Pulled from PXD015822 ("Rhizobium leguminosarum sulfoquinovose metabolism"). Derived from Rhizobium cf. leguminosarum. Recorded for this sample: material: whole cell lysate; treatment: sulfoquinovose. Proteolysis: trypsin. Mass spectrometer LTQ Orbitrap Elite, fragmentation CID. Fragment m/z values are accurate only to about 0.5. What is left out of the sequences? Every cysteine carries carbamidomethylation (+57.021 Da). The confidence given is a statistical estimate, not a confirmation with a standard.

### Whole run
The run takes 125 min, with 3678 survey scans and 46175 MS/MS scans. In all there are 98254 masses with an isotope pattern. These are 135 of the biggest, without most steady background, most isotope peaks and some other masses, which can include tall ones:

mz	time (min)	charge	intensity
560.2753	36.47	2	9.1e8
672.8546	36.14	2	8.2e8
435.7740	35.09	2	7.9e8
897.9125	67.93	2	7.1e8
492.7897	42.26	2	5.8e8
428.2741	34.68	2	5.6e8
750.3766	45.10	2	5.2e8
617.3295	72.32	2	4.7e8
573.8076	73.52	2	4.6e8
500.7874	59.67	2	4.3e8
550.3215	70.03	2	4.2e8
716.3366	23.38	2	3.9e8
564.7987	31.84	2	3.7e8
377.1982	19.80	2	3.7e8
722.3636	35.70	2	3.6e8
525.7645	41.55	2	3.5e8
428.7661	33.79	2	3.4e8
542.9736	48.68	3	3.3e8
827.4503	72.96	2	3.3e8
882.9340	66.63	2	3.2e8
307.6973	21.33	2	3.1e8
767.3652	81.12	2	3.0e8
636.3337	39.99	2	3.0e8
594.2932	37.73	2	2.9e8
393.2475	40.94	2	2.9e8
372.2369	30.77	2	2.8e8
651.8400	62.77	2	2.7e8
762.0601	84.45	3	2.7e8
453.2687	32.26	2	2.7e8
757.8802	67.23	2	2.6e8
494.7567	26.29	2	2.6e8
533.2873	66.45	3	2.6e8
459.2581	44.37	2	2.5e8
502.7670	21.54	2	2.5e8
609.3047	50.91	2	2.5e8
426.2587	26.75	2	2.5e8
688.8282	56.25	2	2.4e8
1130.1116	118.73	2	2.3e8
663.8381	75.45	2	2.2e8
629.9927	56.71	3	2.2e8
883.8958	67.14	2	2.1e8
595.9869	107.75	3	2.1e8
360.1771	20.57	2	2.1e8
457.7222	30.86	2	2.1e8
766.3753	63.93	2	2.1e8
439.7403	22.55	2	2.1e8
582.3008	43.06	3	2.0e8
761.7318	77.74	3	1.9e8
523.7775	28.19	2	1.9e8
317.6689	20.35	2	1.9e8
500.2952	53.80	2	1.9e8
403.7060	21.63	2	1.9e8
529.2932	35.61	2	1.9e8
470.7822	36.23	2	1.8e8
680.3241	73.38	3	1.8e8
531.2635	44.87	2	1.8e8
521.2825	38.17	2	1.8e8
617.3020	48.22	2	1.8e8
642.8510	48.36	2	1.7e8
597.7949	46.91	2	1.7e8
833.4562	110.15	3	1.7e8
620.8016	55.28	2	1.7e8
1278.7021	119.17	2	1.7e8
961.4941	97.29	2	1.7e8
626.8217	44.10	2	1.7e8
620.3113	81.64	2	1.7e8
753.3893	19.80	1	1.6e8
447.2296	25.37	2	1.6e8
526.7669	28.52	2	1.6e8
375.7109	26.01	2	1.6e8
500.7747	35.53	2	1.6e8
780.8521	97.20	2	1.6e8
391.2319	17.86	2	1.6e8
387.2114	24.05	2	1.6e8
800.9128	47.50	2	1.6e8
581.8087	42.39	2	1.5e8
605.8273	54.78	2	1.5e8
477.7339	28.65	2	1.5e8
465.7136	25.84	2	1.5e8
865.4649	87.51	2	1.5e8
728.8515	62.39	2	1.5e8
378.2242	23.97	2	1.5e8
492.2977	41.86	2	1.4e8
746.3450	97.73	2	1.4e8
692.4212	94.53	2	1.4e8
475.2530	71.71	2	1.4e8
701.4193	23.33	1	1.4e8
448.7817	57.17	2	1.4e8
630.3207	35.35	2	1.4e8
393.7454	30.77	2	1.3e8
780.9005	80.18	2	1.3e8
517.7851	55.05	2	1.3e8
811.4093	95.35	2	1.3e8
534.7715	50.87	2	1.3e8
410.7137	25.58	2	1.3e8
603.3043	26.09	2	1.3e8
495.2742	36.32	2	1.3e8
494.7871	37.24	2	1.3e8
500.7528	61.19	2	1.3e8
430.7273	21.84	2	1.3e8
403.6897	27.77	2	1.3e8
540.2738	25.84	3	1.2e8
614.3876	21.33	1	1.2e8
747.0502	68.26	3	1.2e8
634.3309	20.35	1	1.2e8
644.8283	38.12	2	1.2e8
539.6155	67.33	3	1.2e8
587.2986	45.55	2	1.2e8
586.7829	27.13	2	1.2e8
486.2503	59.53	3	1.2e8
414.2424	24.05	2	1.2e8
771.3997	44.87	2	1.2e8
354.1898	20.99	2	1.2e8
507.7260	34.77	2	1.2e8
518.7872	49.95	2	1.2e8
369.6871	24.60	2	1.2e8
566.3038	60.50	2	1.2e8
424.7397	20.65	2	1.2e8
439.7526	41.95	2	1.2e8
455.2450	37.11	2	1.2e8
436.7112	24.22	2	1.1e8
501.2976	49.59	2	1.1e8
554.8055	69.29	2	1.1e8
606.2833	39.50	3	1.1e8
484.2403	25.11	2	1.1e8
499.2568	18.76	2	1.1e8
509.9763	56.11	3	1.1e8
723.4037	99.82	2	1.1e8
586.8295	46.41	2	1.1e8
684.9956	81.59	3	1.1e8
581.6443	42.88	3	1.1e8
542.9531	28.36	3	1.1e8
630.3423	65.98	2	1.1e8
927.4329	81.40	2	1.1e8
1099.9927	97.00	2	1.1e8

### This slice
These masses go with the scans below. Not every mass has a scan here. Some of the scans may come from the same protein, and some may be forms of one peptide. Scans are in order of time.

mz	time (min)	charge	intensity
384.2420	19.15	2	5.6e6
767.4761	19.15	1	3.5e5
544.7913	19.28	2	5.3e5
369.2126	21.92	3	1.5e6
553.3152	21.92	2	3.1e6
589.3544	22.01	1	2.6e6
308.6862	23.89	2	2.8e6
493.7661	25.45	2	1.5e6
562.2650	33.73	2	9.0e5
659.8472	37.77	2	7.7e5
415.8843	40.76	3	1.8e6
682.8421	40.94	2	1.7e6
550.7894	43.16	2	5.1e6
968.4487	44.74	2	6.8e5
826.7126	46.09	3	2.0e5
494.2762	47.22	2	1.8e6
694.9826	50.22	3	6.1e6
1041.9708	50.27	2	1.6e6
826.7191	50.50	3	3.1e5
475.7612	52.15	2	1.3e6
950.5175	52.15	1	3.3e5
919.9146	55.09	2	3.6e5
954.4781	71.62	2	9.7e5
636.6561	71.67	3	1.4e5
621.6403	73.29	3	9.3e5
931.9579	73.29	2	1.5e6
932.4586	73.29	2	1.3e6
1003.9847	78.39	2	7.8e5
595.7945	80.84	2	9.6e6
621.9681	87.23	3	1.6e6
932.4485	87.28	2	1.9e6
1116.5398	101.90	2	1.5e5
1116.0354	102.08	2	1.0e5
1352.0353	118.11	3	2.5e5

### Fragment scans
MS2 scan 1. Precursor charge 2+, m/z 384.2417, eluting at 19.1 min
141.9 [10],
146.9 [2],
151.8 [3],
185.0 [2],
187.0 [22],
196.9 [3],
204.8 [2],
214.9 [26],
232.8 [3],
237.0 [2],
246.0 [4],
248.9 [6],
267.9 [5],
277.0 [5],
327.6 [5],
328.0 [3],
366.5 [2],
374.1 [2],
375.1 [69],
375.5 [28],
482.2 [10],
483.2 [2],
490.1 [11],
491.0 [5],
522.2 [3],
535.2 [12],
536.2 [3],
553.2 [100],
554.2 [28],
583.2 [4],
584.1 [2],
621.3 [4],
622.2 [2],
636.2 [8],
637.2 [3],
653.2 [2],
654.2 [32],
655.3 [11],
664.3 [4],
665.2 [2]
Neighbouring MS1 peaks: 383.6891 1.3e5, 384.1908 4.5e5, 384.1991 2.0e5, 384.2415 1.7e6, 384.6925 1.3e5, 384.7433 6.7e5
Peak assignments: 246.0: y2 +VK; 482.2: y4 +VH; 553.2: y5 +A; 654.2: y6 +T; 327.6: y6++; 214.9: b2 +IT; 522.2: b5 +AVH; 621.3: b6 +V; 535.2: y5-H2O; 636.2: y6-H2O; 196.9: b2-H2O; 187.0: a2; 375.1: precursor-H2O++; 483.2: y4 M+1; 554.2: y5 M+1; 622.2: b6 M+1; 655.3: y6 M+1
Peptide: ITAVHVK
Confidence: near certain

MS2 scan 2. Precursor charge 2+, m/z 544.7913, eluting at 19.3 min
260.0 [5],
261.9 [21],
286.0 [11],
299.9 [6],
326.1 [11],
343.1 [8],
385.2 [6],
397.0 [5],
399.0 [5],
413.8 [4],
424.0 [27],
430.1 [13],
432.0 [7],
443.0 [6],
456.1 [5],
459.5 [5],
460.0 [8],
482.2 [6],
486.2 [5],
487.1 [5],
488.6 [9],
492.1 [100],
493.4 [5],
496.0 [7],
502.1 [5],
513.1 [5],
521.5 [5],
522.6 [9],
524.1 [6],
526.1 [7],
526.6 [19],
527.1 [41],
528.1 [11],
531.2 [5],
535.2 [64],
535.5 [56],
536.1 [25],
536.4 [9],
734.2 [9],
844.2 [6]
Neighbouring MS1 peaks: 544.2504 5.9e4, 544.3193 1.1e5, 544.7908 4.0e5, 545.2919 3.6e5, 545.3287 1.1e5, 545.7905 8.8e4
Peak assignments: none made
Peptide: not identified

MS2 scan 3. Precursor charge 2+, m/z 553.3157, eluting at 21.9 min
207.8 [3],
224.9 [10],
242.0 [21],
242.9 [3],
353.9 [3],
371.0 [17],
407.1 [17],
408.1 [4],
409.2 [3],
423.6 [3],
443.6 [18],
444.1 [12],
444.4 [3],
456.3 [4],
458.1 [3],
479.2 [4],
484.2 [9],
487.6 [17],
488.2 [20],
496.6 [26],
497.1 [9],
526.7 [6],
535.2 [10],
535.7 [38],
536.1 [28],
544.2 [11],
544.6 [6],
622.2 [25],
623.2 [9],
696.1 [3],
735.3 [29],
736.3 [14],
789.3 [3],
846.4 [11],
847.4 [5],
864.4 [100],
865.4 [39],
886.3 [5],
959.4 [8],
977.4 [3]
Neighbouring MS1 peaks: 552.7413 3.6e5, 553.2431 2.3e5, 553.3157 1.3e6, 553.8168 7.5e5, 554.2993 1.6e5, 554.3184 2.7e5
Peak assignments: 407.1: y3 +PYK; 535.2: y4 +K; 622.2: y5 +S; 735.3: y6 +I; 864.4: y7 +E; 496.6: y8++ +Q; 242.0: b2 +LQ; 371.0: b3 +E; 484.2: b4 +I; 959.4: b8; 846.4: y7-H2O; 423.6: y7-H2O++; 224.9: b2-NH3; 353.9: b3-NH3; 456.3: a4; 544.2: precursor-H2O++; 408.1: y3 M+1; 623.2: y5 M+1; 736.3: y6 M+1; 865.4: y7 M+1
Peptide: LQEISKPYK
Confidence: near certain

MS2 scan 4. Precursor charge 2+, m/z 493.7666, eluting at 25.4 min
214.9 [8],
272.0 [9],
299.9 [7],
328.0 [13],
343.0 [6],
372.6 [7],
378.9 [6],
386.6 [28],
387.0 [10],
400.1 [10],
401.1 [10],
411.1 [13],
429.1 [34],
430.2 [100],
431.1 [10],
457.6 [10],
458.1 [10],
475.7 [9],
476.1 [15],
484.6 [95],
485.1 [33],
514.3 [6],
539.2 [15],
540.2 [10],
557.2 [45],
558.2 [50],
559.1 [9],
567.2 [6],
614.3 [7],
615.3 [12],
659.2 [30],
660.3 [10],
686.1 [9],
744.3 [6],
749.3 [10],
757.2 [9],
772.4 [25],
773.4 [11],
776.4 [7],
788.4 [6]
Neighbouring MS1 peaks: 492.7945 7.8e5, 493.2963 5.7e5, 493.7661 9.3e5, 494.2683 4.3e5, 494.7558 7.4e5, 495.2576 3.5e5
Peak assignments: 430.2: y4; 558.2: y5 +Q; 659.2: y6 +T; 772.4: y7 +L; 386.6: y7++; 214.9: b2 +VD; 328.0: b3 +L; 429.1: b4 +T; 557.2: b5 +Q; 411.1: b4-H2O; 539.2: b5-H2O; 401.1: a4; 484.6: precursor-H2O++; 431.1: y4 M+1; 559.1: y5 M+1; 660.3: y6 M+1; 773.4: y7 M+1
Peptide: VDLTQPASR
Confidence: likely

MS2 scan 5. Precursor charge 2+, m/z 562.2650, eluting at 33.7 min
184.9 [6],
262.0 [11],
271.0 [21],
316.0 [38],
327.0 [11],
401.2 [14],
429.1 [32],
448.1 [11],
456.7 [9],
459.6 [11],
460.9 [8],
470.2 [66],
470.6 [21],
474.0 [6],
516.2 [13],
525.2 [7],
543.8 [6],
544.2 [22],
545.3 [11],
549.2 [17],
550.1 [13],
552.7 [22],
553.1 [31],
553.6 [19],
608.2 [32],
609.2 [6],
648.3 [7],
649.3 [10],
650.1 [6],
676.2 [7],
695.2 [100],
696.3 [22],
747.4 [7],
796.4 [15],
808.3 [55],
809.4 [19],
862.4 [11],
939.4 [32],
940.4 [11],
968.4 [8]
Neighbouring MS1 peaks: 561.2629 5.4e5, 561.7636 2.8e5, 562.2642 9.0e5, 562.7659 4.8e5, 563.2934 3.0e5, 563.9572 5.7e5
Peak assignments: 262.0: y2 +SR; 448.1: y4 +AD; 608.2: y5 +C; 695.2: y6 +S; 808.3: y7 +I; 939.4: y8 +M; 470.2: y8++; 184.9: b2 +AL; 316.0: b3 +M; 429.1: b4 +I; 516.2: b5 +S; 676.2: b6 +C; 747.4: b7 +A; 862.4: b8 +D; 401.2: a4; 648.3: a6; 553.1: precursor-H2O++; 609.2: y5 M+1; 696.3: y6 M+1; 809.4: y7 M+1; 940.4: y8 M+1
Peptide: ALMISCADSR
Confidence: near certain

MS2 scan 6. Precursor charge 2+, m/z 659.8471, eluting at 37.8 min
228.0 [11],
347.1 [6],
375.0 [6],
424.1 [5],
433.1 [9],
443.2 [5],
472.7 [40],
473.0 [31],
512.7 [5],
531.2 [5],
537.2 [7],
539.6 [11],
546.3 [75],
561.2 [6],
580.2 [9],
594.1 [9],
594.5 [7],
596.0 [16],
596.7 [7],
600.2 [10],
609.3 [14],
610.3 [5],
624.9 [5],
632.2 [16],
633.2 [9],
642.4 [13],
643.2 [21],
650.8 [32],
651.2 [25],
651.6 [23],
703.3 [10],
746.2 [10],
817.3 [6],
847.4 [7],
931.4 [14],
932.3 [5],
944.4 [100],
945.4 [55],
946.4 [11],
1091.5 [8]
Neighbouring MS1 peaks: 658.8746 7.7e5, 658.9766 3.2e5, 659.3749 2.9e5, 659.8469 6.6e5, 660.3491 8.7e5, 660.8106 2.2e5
Peak assignments: 609.3: y5; 746.2: y6 +H; 847.4: y7 +T; 424.1: y7++; 944.4: y8 +P; 472.7: y8++; 1091.5: y9 +F; 546.3: y9++; 596.0: y10++ +V; 228.0: b3 +GAV; 375.0: b4 +F; 433.1: y3-H2O; 347.1: a4; 650.8: precursor-H2O++; 610.3: y5 M+1; 945.4: y8 M+1
Peptide: GAVFPTHSALYR
Confidence: near certain

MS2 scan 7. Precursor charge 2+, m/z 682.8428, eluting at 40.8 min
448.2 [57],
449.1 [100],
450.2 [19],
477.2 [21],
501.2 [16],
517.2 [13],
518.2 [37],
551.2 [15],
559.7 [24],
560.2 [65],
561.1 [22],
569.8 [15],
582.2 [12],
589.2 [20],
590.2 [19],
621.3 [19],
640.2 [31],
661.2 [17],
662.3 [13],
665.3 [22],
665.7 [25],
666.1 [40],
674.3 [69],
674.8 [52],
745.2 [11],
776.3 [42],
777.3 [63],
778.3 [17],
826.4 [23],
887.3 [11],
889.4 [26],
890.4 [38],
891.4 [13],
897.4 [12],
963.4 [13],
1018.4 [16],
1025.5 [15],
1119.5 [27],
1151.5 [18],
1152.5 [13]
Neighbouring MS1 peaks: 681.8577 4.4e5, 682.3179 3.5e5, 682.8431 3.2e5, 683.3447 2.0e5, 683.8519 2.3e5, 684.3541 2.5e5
Peak assignments: 560.2: y5; 661.2: y6 +T; 776.3: y7 +D; 889.4: y8 +I; 559.7: y10++ +TQ; 589.2: b5; 448.2: a4; 674.8: precursor-NH3++; 561.1: y5 M+1
Peptide: FVTQIDTGDNVR
Confidence: very likely

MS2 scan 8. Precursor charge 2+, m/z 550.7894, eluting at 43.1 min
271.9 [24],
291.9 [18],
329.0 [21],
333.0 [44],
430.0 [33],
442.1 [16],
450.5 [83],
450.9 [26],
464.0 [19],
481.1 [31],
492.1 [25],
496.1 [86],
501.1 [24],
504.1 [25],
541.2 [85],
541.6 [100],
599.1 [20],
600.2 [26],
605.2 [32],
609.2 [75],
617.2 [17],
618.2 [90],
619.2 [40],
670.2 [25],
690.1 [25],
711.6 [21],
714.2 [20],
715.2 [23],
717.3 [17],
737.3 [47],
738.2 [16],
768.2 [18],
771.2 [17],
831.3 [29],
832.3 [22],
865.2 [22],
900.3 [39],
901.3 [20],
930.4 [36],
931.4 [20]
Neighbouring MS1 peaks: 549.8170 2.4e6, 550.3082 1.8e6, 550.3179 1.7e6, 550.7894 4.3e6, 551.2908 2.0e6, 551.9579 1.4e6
Peak assignments: 333.0: y3 +SAR; 496.1: y4 +Y; 609.2: y5 +L; 737.3: y6 +Q; 900.3: y7 +Y; 450.5: y7++; 492.1: b4; 605.2: b5 +L; 768.2: b6 +Y; 541.6: precursor-H2O++; 738.2: y6 M+1; 901.3: y7 M+1
Peptide: LSYQLYSAR
Confidence: near certain

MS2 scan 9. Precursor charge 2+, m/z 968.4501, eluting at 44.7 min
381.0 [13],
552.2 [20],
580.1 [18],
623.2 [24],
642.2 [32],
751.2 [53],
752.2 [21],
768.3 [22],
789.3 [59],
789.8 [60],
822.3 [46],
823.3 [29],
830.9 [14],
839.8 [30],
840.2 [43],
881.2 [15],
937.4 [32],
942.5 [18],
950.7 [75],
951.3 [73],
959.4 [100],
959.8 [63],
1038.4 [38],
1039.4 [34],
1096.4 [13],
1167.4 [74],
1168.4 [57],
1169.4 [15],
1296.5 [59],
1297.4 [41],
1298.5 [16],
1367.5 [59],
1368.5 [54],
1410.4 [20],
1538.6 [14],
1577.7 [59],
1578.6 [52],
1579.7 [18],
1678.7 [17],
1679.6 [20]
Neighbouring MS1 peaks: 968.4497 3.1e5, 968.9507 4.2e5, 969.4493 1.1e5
Peak assignments: 381.0: y3 +FSK; 580.1: y6 +AGA; 751.2: y8 +GN; 822.3: y9 +A; 937.4: y10 +D; 1038.4: y11 +T; 1167.4: y12 +E; 1296.5: y13 +E; 1367.5: y14 +A; 1577.7: y16 +PI; 789.8: y16++; 1678.7: y17 +T; 840.2: y17++; 830.9: y17-H2O++; 552.2: b5-NH3; 623.2: b6-NH3; 881.2: b8-NH3; 1096.4: b10-H2O; 1410.4: b14-NH3; 1538.6: b16-NH3; 959.4: precursor-H2O++; 823.3: y9 M+1; 1168.4: y12 M+1; 1297.4: y13 M+1; 1368.5: y14 M+1; 1578.6: y16 M+1; 1679.6: y17 M+1
Peptide: QETPIAEETDAGNAGAFSK
Confidence: near certain

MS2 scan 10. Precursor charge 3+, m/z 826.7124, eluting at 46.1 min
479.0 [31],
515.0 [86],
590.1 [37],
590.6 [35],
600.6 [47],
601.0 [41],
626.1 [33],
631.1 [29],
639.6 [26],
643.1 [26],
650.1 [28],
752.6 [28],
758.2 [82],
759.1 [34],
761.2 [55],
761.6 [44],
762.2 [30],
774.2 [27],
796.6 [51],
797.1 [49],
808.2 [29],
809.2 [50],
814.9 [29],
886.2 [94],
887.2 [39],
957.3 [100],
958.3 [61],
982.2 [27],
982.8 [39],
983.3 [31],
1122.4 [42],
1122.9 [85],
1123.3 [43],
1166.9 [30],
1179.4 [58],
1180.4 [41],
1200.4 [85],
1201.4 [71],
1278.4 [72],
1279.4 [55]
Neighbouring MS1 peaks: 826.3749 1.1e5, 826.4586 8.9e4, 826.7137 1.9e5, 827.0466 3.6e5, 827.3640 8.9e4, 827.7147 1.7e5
Peak assignments: 515.0: y5; 643.1: y6 +Q; 758.2: y7 +D; 886.2: y8 +Q; 957.3: y9 +A; 1200.4: y12 +N[Deamidated]GA; 600.6: y12++; 650.1: y13++ +V; 1122.9: y21++; 1179.4: b10; 590.1: b10++; 1278.4: b11 +V; 639.6: b11++; 761.2: b14++ +N[Deamidated]GA; 796.6: b15++ +A; 982.8: b18++ +QDQ; 1166.9: b22++; 631.1: b11-NH3++ or b11-H2O++; 752.6: b14-H2O++ or b14-NH3++; 759.1: y7 M+1; 887.2: y8 M+1; 958.3: y9 M+1; 1180.4: b10 M+1; 1201.4: y12 M+1; 1279.4: b11 M+1
Peptide: SFTDDQLDKEVN[Deamidated]GAAQDQPDGVK
Confidence: likely

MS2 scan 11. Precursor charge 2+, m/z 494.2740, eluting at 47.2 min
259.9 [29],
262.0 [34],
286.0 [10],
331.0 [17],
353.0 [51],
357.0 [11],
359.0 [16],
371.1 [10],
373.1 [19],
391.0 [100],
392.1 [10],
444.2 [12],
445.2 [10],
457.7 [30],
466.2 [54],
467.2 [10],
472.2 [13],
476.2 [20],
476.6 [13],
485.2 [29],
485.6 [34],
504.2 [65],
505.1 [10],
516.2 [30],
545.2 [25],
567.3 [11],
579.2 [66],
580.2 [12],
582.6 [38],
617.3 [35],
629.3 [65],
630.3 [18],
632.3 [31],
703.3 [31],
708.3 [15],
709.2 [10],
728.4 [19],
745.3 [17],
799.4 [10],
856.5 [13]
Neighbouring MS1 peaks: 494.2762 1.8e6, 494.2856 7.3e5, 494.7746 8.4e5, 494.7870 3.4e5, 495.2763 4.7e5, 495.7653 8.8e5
Peak assignments: 262.0: y2 +SR; 391.0: y3 +E; 504.2: y4 +L; 617.3: y5 +L; 745.3: y6 +Q; 371.1: b3 +ELQ; 728.4: y6-NH3; 353.0: b3-H2O; 466.2: b4-H2O; 708.3: b6-H2O; 373.1: y3-H2O or y6++; 485.2: precursor-H2O++; 392.1: y3 M+1; 505.1: y4 M+1
Peptide: ELQLLESR
Confidence: likely

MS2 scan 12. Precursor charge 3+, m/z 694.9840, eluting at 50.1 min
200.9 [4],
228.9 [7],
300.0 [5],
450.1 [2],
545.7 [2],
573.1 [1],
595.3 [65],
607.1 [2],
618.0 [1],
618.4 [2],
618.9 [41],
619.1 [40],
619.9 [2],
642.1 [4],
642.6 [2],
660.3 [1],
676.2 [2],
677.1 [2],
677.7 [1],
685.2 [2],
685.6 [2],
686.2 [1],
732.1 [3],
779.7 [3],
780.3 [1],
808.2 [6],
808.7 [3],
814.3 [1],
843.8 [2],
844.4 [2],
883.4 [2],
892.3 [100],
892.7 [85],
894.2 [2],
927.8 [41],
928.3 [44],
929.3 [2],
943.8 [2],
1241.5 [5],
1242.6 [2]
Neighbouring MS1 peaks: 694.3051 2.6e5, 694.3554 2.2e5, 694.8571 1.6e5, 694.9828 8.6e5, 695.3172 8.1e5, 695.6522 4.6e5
Peak assignments: 779.7: y15++; 808.7: y16++ +G; 844.4: y17++ +A; 892.3: y18++ +P; 928.3: y19++ +A; 618.9: y19+++; 300.0: b3 +DIA; 450.1: b5-H2O; 595.3: y18+++ or y6-NH3
Peptide: DIAPAGEATDESGWADVGHGK
Confidence: very likely

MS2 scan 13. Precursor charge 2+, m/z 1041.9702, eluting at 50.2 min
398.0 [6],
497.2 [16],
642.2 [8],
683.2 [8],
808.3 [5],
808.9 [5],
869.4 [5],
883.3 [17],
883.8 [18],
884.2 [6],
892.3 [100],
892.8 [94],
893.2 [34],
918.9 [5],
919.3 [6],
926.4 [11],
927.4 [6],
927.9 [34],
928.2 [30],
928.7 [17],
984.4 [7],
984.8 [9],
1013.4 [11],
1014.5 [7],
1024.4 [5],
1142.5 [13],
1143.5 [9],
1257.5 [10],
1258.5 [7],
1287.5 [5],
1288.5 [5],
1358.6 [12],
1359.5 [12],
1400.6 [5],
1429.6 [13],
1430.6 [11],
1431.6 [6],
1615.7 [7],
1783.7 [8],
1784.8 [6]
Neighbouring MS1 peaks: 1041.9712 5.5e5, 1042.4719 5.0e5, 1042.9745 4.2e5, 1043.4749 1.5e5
Peak assignments: 398.0: y4; 683.2: y7 +ADV; 869.4: y8 +W; 926.4: y9 +G; 1013.4: y10 +S; 1142.5: y11 +E; 1257.5: y12 +D; 1358.6: y13 +T; 1429.6: y14 +A; 1615.7: y16 +GE; 1783.7: y18 +PA; 892.3: y18++; 927.9: y19++ +A; 984.8: y20++ +I; 1400.6: b14; 883.3: y18-H2O++; 918.9: y19-H2O++; 497.2: y5 or a6; 927.4: y9 M+1; 1014.5: y10 M+1; 1143.5: y11 M+1; 1258.5: y12 M+1; 1359.5: y13 M+1; 1430.6: y14 M+1; 1784.8: y18 M+1
Peptide: DIAPAGEATDESGWADVGHGK
Confidence: near certain

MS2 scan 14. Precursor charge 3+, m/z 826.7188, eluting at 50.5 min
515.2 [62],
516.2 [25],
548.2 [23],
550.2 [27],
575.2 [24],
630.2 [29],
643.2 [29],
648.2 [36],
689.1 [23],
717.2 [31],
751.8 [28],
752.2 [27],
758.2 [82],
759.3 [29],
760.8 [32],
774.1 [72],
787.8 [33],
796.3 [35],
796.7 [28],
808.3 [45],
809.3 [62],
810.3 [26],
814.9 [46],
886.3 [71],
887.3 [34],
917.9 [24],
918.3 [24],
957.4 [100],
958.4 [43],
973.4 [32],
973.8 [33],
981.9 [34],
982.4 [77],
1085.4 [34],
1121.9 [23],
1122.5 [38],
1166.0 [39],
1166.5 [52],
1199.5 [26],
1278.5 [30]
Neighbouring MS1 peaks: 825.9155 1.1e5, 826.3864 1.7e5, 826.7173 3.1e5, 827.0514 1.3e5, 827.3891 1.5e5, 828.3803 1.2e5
Peak assignments: 515.2: y5; 643.2: y6 +Q; 758.2: y7 +D; 886.3: y8 +Q; 957.4: y9 +A; 1085.4: y11 +GA; 1199.5: y12 +N; 1122.5: y21++; 1278.5: b11; 760.8: b14++ +NGA; 796.3: b15++ +A; 918.3: b17++ +QD; 982.4: b18++ +Q; 1166.5: b22++; 548.2: b5-H2O; 751.8: b14-H2O++; 516.2: y5 M+1; 759.3: y7 M+1; 887.3: y8 M+1; 958.4: y9 M+1
Peptide: SFTDDQLDKEVNGAAQDQPDGVK isolated at M+1
Confidence: very likely

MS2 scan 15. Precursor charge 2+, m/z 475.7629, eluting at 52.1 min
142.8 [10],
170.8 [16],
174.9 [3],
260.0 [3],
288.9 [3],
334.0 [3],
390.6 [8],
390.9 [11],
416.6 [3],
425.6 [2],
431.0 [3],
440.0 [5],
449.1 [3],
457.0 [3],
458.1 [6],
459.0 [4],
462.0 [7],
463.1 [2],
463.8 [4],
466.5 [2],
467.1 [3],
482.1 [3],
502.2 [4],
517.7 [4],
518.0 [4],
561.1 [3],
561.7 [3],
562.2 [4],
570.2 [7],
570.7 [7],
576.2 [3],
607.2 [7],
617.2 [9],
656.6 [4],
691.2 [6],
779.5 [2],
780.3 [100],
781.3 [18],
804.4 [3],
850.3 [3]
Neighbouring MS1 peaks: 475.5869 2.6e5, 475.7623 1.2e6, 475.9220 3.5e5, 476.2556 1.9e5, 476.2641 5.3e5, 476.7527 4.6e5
Peak assignments: 260.0: y2 +LK; 502.2: y4 +LE; 617.2: y5 +D; 780.3: y6 +Y; 390.9: y6++; 170.8: b2 +AV; 334.0: b3 +Y; 449.1: b4 +D; 562.2: b5 +L; 691.2: b6 +E; 804.4: b7 +L; 142.8: a2; 781.3: y6 M+1
Peptide: AVYDLELK
Confidence: near certain

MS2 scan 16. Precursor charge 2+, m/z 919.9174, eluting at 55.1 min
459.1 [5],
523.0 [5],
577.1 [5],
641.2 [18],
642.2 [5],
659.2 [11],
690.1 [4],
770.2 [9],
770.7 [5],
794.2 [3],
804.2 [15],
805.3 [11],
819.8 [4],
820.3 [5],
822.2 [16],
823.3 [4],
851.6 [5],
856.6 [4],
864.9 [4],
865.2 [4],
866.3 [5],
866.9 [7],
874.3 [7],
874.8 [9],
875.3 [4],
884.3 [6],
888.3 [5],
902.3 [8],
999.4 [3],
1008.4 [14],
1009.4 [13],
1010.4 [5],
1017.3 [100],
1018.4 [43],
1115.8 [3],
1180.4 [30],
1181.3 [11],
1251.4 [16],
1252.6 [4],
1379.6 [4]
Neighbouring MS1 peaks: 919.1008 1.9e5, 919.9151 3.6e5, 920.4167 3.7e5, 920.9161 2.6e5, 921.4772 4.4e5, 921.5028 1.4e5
Peak assignments: 577.1: y5; 1017.3: y9; 1180.4: y10 +Y; 1251.4: y11 +A; 1379.6: y12 +Q; 770.2: y13++ +C; 819.8: y14++ +V; 659.2: b6; 822.2: b7 +Y; 999.4: y9-H2O; 641.2: b6-H2O; 804.2: b7-H2O; 794.2: a7; 823.3: b7 M+1; 1018.4: y9 M+1; 1181.3: y10 M+1; 1252.6: y11 M+1
Peptide: SIVCQAYPDDLSDAER
Confidence: near certain

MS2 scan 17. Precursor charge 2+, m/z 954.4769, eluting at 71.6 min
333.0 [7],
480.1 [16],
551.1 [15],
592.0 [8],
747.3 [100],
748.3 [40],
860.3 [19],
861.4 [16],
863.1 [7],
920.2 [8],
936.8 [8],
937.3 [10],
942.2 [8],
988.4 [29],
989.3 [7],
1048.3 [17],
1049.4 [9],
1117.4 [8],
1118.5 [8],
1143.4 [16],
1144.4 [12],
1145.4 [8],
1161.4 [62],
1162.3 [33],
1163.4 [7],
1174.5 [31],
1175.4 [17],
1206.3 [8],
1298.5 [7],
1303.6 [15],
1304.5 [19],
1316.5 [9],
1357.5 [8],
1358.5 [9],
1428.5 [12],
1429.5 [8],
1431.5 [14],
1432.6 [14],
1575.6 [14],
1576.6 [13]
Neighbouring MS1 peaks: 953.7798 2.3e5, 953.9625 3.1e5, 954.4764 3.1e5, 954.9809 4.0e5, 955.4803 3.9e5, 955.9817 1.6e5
Peak assignments: 333.0: y3 +TGR; 480.1: y4 +F; 551.1: y5 +A; 747.3: y7 +PV; 860.3: y8 +L; 988.4: y9 +Q; 1117.4: y10 +E; 1174.5: y11 +G; 1303.6: y12 +E; 1431.5: y13 +Q; 920.2: b8; 1048.3: b9 +Q; 1161.4: b10 +L; 1357.5: b12 +PV; 1428.5: b13 +A; 1575.6: b14 +F; 1143.4: b10-H2O; 748.3: y7 M+1; 989.3: y9 M+1; 1049.4: b9 M+1; 1162.3: b10 M+1; 1175.4: y11 M+1; 1429.5: b13 M+1; 1432.6: y13 M+1; 1576.6: b14 M+1
Peptide: FTEVQEGEQLPVAFTGR
Confidence: near certain

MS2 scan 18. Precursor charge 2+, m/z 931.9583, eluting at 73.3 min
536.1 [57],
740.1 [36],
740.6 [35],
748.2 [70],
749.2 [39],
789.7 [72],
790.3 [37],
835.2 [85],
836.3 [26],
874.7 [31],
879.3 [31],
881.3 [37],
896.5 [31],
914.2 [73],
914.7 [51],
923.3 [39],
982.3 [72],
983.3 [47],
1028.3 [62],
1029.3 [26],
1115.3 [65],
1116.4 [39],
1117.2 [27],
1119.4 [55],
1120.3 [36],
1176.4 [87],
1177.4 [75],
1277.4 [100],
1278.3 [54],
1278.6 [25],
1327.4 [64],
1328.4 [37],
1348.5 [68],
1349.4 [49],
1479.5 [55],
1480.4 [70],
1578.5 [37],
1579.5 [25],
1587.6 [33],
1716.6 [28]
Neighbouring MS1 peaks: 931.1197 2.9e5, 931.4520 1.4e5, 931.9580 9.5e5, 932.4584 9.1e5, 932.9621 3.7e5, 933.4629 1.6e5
Peak assignments: 536.1: y4; 748.2: y6 +PD; 835.2: y7 +S; 982.3: y8 +F; 1119.4: y9 +H; 1176.4: y10 +G; 1277.4: y11 +T; 1348.5: y12 +A; 1479.5: y13 +M; 740.1: y13++; 1578.5: y14 +V; 789.7: y14++; 874.7: y16++ +GL; 881.3: b9; 1028.3: b10 +F; 1115.3: b11 +S; 1327.4: b13 +PD; 1587.6: b15 +FL; 1716.6: b16 +E; 749.2: y6 M+1; 836.3: y7 M+1; 983.3: y8 M+1; 1029.3: b10 M+1; 1116.4: b11 M+1; 1120.3: y9 M+1; 1177.4: y10 M+1; 1278.3: y11 M+1; 1328.4: b13 M+1; 1349.4: y12 M+1; 1579.5: y14 M+1
Peptide: NGLVMATGHFSPDFLEK
Confidence: near certain

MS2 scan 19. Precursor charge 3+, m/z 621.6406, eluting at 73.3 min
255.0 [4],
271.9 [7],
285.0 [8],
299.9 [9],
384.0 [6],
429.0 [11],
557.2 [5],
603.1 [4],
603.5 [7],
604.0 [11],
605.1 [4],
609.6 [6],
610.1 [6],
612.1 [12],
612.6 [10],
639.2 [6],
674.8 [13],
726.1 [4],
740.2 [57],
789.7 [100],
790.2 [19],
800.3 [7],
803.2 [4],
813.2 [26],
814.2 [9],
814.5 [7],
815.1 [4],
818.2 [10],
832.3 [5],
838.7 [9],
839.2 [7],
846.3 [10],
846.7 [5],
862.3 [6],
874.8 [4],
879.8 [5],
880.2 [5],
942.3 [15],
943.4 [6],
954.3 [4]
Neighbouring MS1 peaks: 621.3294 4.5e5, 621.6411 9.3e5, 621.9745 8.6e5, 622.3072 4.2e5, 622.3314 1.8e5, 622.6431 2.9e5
Peak assignments: 674.8: y12++; 740.2: y13++ +M; 789.7: y14++ +V; 846.3: y15++ +L; 285.0: b3 +NGL
Peptide: NGLVMATGHFSPDFLEK
Confidence: very likely

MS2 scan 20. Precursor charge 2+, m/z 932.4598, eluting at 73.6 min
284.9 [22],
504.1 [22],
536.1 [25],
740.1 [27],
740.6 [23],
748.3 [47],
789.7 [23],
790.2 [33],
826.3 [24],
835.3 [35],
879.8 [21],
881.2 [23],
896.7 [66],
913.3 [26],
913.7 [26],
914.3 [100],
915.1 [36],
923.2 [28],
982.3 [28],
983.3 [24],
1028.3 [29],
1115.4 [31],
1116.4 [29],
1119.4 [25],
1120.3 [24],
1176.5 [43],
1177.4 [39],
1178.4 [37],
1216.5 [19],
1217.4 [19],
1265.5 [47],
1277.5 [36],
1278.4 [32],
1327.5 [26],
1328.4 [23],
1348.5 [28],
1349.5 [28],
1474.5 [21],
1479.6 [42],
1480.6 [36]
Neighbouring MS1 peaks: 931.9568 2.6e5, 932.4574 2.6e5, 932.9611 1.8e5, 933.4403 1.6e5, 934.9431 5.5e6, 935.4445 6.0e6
Peak assignments: 536.1: y4; 748.3: y6 +PD; 835.3: y7 +S; 982.3: y8 +F; 1119.4: y9 +H; 1176.5: y10 +G; 1277.5: y11 +T; 1348.5: y12 +A; 1479.6: y13 +M; 740.1: y13++; 790.2: y14++ +V; 284.9: b3 +NGL; 881.2: b9; 1028.3: b10 +F; 1115.4: b11 +S; 1327.5: b13 +PD; 1474.5: b14 +F; 1177.4: y10 M+1; 1278.4: y11 M+1; 1328.4: b13 M+1; 1349.5: y12 M+1; 1480.6: y13 M+1
Peptide: NGLVMATGHFSPDFLEK isolated at M+1
Confidence: near certain

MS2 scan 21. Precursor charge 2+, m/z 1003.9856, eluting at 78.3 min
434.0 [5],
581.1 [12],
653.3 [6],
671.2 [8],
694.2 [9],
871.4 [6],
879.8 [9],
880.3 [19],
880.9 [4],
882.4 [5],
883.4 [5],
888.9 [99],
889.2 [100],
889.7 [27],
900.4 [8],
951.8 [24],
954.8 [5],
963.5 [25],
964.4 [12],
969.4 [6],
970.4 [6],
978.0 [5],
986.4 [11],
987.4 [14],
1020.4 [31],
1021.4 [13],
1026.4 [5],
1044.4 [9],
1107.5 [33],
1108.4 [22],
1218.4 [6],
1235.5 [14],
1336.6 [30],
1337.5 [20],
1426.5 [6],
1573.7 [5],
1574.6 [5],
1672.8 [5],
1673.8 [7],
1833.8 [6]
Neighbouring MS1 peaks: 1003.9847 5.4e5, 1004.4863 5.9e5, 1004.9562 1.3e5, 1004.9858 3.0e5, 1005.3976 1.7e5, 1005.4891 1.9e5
Peak assignments: 434.0: y3 +VCR; 581.1: y4 +F; 694.2: y5 +L; 963.5: y8 +PGD; 1020.4: y9 +G; 1107.5: y10 +S; 1235.5: y11 +Q; 1336.6: y12 +T; 889.2: y16++; 671.2: b6; 900.4: b8 +TQ; 987.4: b9 +S; 1044.4: b10 +G; 1426.5: b14; 1573.7: b15 +F; 1672.8: b16 +V; 1218.4: y11-NH3; 879.8: y16-H2O++; 653.3: b6-H2O; 882.4: b8-H2O; 883.4: b8-NH3; 969.4: b9-H2O; 1026.4: b10-H2O; 964.4: y8 M+1; 1021.4: y9 M+1; 1108.4: y10 M+1; 1337.5: y12 M+1; 1574.6: b15 M+1
Peptide: VMPETITQSGPGDLFVCR
Confidence: near certain

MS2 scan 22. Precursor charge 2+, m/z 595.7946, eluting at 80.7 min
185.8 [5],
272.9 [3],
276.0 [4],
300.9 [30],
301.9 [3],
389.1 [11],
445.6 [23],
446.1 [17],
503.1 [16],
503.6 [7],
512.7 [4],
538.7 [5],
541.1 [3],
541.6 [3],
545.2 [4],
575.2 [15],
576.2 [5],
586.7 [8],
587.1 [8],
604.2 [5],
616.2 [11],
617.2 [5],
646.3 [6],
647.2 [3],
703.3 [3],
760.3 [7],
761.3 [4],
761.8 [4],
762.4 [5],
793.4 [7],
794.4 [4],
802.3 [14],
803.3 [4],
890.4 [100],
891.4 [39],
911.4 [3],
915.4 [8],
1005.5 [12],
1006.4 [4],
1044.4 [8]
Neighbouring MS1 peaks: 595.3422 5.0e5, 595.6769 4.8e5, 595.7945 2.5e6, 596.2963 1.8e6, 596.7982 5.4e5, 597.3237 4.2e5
Peak assignments: 276.0: y2 +EK; 389.1: y3 +I; 575.2: y4 +W; 646.3: y5 +A; 793.4: y6 +F; 890.4: y7 +P; 445.6: y7++; 1005.5: y8 +D; 503.1: y8++; 538.7: y9++ +A; 300.9: b4; 545.2: b6 +PF; 616.2: b7 +A; 802.3: b8 +W; 915.4: b9 +I; 1044.4: b10 +E; 586.7: precursor-H2O++; 576.2: y4 M+1; 617.2: b7 M+1; 647.2: y5 M+1; 794.4: y6 M+1; 803.3: b8 M+1; 891.4: y7 M+1; 1006.4: y8 M+1
Peptide: GGADPFAWIEK
Confidence: near certain

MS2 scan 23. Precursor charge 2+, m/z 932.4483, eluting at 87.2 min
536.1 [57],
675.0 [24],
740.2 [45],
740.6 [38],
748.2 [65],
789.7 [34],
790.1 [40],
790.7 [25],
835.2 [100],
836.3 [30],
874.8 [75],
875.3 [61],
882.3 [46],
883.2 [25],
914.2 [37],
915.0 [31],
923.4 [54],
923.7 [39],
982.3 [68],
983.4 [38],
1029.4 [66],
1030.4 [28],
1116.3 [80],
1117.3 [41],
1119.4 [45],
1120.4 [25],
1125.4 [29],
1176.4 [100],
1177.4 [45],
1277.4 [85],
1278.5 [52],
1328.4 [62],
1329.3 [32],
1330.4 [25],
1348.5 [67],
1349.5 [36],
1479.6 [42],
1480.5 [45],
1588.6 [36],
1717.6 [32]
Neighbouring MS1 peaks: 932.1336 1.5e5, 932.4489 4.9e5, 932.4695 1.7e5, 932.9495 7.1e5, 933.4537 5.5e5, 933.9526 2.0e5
Relative to scan 18, the neutral mass is about 0.98 Da heavier. The peaks in common include that scan's y9, y10, y11, y12, y13, y13++, y14++ and y16++.
Peak assignments: 536.1: y4; 748.2: y6 +PD; 835.2: y7 +S; 982.3: y8 +F; 1119.4: y9 +H; 1176.4: y10 +G; 1277.4: y11 +T; 1348.5: y12 +A; 675.0: y12++; 1479.6: y13 +M; 740.2: y13++; 789.7: y14++ +V; 874.8: y16++ +GL; 882.3: b9; 1029.4: b10 +F; 1116.3: b11 +S; 1328.4: b13 +PD; 1588.6: b15 +FL; 1717.6: b16 +E; 923.4: precursor-H2O++; 836.3: y7 M+1; 883.2: b9 M+1; 983.4: y8 M+1; 1030.4: b10 M+1; 1117.3: b11 M+1; 1120.4: y9 M+1; 1177.4: y10 M+1; 1278.5: y11 M+1; 1329.3: b13 M+1; 1349.5: y12 M+1; 1480.5: y13 M+1
Peptide: N[Deamidated]GLVMATGHFSPDFLEK
Confidence: very likely

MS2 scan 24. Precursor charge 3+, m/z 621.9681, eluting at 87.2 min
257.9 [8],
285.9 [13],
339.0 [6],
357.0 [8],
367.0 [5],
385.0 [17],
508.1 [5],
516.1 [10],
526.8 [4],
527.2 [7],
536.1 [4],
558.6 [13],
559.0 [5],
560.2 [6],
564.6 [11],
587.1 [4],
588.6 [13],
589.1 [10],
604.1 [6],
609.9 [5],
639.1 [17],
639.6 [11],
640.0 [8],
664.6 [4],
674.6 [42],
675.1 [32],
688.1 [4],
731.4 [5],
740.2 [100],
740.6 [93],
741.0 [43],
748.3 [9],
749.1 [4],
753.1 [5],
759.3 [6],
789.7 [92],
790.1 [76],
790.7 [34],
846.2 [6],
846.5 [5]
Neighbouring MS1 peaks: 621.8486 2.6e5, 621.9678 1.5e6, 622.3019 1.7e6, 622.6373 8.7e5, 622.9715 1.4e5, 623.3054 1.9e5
Same neutral mass as scan 23, at another charge and at about the same time. Recurring here: scan 23's y4, y6, y12++, y13++ and y14++.
Peak assignments: 536.1: y4; 748.3: y6 +PD; 560.2: y9++ +HFS; 588.6: y10++ +G; 639.1: y11++ +T; 674.6: y12++ +A; 740.2: y13++ +M; 789.7: y14++ +V; 846.2: y15++ +L; 564.6: y15+++; 285.9: b3 +N[Deamidated]GL; 385.0: b4 +V; 516.1: b5 +M; 587.1: b6 +A; 688.1: b7 +T; 558.6: b11++; 664.6: b13++ +PD; 367.0: b4-H2O; 357.0: a4; 749.1: y6 M+1
Peptide: N[Deamidated]GLVMATGHFSPDFLEK
Confidence: very likely

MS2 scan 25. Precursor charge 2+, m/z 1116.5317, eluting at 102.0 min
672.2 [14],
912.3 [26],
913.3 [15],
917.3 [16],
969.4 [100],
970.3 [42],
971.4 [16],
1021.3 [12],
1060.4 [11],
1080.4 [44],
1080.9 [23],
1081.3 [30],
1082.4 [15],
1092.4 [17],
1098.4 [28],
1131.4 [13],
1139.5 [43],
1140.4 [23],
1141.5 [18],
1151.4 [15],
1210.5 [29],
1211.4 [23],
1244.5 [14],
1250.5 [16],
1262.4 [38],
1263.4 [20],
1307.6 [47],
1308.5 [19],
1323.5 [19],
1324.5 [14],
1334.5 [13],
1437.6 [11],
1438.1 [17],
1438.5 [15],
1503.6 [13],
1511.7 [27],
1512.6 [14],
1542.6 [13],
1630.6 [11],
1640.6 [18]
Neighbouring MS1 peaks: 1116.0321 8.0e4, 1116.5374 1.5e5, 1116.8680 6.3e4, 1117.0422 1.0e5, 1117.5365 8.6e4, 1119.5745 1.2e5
Peak assignments: 917.3: y9; 1080.4: y10 +Y; 1250.5: y12 +GI; 1307.6: y13 +G; 1511.7: y15 +GF; 1640.6: y16 +E; 1151.4: b12; 1437.6: y14-NH3; 1308.5: y13 M+1; 1512.6: y15 M+1
Peptide: AGYAEVEGFGGIYADLDDAGLK isolated at M+1
Confidence: very likely

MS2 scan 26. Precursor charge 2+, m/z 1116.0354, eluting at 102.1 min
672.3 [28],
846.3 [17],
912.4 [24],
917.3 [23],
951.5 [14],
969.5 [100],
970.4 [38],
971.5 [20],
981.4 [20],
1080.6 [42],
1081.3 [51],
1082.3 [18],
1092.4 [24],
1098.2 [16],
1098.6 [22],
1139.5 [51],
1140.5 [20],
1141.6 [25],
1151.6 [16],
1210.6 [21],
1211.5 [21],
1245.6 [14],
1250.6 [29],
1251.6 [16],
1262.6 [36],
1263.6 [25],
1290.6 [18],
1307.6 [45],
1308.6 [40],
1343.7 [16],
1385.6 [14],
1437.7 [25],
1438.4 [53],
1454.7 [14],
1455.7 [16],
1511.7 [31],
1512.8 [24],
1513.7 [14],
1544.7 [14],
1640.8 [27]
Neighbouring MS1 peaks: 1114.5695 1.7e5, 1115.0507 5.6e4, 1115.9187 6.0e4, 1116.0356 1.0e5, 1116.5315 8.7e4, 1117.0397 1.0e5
Peak assignments: 846.3: y8; 917.3: y9 +A; 1080.6: y10 +Y; 1250.6: y12 +GI; 1307.6: y13 +G; 1454.7: y14 +F; 1511.7: y15 +G; 1640.8: y16 +E; 981.4: b10; 1151.6: b12 +GI; 1385.6: b14 +YA; 1290.6: y13-NH3; 1437.7: y14-NH3; 1251.6: y12 M+1; 1308.6: y13 M+1; 1455.7: y14 M+1; 1512.8: y15 M+1
Peptide: AGYAEVEGFGGIYADLDDAGLK
Confidence: very likely

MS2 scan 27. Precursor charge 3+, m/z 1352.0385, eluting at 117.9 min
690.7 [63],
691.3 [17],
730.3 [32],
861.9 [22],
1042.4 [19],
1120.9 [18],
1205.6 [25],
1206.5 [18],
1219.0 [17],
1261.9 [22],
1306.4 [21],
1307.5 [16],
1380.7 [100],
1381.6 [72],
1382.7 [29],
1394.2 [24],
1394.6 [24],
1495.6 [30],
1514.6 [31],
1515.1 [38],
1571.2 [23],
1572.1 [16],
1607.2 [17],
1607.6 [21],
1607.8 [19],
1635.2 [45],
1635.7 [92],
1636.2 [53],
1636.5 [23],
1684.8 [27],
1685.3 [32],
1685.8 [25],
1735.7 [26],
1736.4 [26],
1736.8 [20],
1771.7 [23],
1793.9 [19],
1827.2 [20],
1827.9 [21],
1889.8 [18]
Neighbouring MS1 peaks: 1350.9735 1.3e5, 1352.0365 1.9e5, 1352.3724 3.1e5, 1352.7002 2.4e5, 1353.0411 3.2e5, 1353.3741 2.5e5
Peak assignments: none made
Peptide: unassigned

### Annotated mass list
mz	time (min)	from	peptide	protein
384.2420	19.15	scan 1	ITAVHVK	a variant or close relative of Xylose isomerase (A0A4Q1TYL6)
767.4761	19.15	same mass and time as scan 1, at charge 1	ITAVHVK	a variant or close relative of Xylose isomerase (A0A4Q1TYL6)
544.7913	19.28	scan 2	unknown	-
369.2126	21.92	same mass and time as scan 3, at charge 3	LQEISKPYK	Xylose isomerase (A0A4Q1TYL6)
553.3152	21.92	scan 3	LQEISKPYK	Xylose isomerase (A0A4Q1TYL6)
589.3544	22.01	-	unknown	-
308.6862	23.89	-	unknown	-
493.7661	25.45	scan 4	VDLTQPASR (uncertain)	Cell envelope integrity EipB family protein (A0A7Y2R402), if the peptide is right
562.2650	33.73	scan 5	ALMISCADSR	Carbonic anhydrase (A0A7Y2W890)
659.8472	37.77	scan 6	GAVFPTHSALYR	Carbonic anhydrase (A0A7Y2W890)
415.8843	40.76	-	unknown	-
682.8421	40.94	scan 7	FVTQIDTGDNVR	Cell envelope integrity EipB family protein (A0A7Y2R402)
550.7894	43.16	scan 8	LSYQLYSAR	Xylose isomerase (A0A4Q1TYL6)
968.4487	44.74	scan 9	QETPIAEETDAGNAGAFSK	Cell envelope integrity EipB family protein (A0A7Y2R402)
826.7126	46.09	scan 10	SFTDDQLDKEVN[Deamidated]GAAQDQPDGVK (uncertain)	Cell envelope integrity EipB family protein (A0A7Y2R402), if the peptide is right
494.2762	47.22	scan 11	ELQLLESR (uncertain)	Cell envelope integrity EipB family protein (A0A7Y2R402), if the peptide is right
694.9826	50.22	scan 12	DIAPAGEATDESGWADVGHGK	Xylose isomerase (A0A4Q1TYL6)
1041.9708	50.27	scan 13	DIAPAGEATDESGWADVGHGK	Xylose isomerase (A0A4Q1TYL6)
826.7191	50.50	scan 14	SFTDDQLDKEVNGAAQDQPDGVK isolated at M+1	Cell envelope integrity EipB family protein (A0A7Y2R402)
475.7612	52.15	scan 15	AVYDLELK	Cell envelope integrity EipB family protein (A0A7Y2R402)
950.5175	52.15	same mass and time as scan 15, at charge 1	AVYDLELK	Cell envelope integrity EipB family protein (A0A7Y2R402)
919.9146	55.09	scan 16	SIVCQAYPDDLSDAER	Carbonic anhydrase (A0A7Y2W890)
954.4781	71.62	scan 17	FTEVQEGEQLPVAFTGR	Carbonic anhydrase (A0A7Y2W890)
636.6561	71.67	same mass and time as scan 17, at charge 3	FTEVQEGEQLPVAFTGR	Carbonic anhydrase (A0A7Y2W890)
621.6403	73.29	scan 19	NGLVMATGHFSPDFLEK	Xylose isomerase (A0A4Q1TYL6)
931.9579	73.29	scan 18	NGLVMATGHFSPDFLEK	Xylose isomerase (A0A4Q1TYL6)
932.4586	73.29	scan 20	NGLVMATGHFSPDFLEK isolated at M+1	Xylose isomerase (A0A4Q1TYL6)
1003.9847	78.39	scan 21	VMPETITQSGPGDLFVCR	Carbonic anhydrase (A0A7Y2W890)
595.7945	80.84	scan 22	GGADPFAWIEK	Xylose isomerase (A0A4Q1TYL6)
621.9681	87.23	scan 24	N[Deamidated]GLVMATGHFSPDFLEK	Xylose isomerase (A0A4Q1TYL6)
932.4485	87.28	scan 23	N[Deamidated]GLVMATGHFSPDFLEK	Xylose isomerase (A0A4Q1TYL6)
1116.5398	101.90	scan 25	AGYAEVEGFGGIYADLDDAGLK isolated at M+1	Xylose isomerase (A0A4Q1TYL6)
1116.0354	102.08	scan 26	AGYAEVEGFGGIYADLDDAGLK	Xylose isomerase (A0A4Q1TYL6)
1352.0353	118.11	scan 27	unknown	-

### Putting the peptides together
- Scans 1, 3, 8, 12, 13, 18, 19, 20, 22, 23, 24, 25 and 26: 7 peptides of Xylose isomerase (B5P46_20620, A0A4Q1TYL6, Rhizobium leguminosarum) or of its close relatives.
- Scans 5, 6, 16, 17 and 21: 5 peptides of Carbonic anhydrase (HLI17_28980, A0A7Y2W890, Rhizobium laguerreae). These scans cover residues 13-24, 35-62, 132-147 and 202-218 of its 234 residues.
- Scans 7, 9, 14 and 15: 4 peptides of Cell envelope integrity EipB family protein (HLI17_11415, A0A7Y2R402, Rhizobium laguerreae). These scans cover residues 38-45, 78-89, 112-134 and 195-213 of its 278 residues. Scans 4, 10 and 11 may belong here too.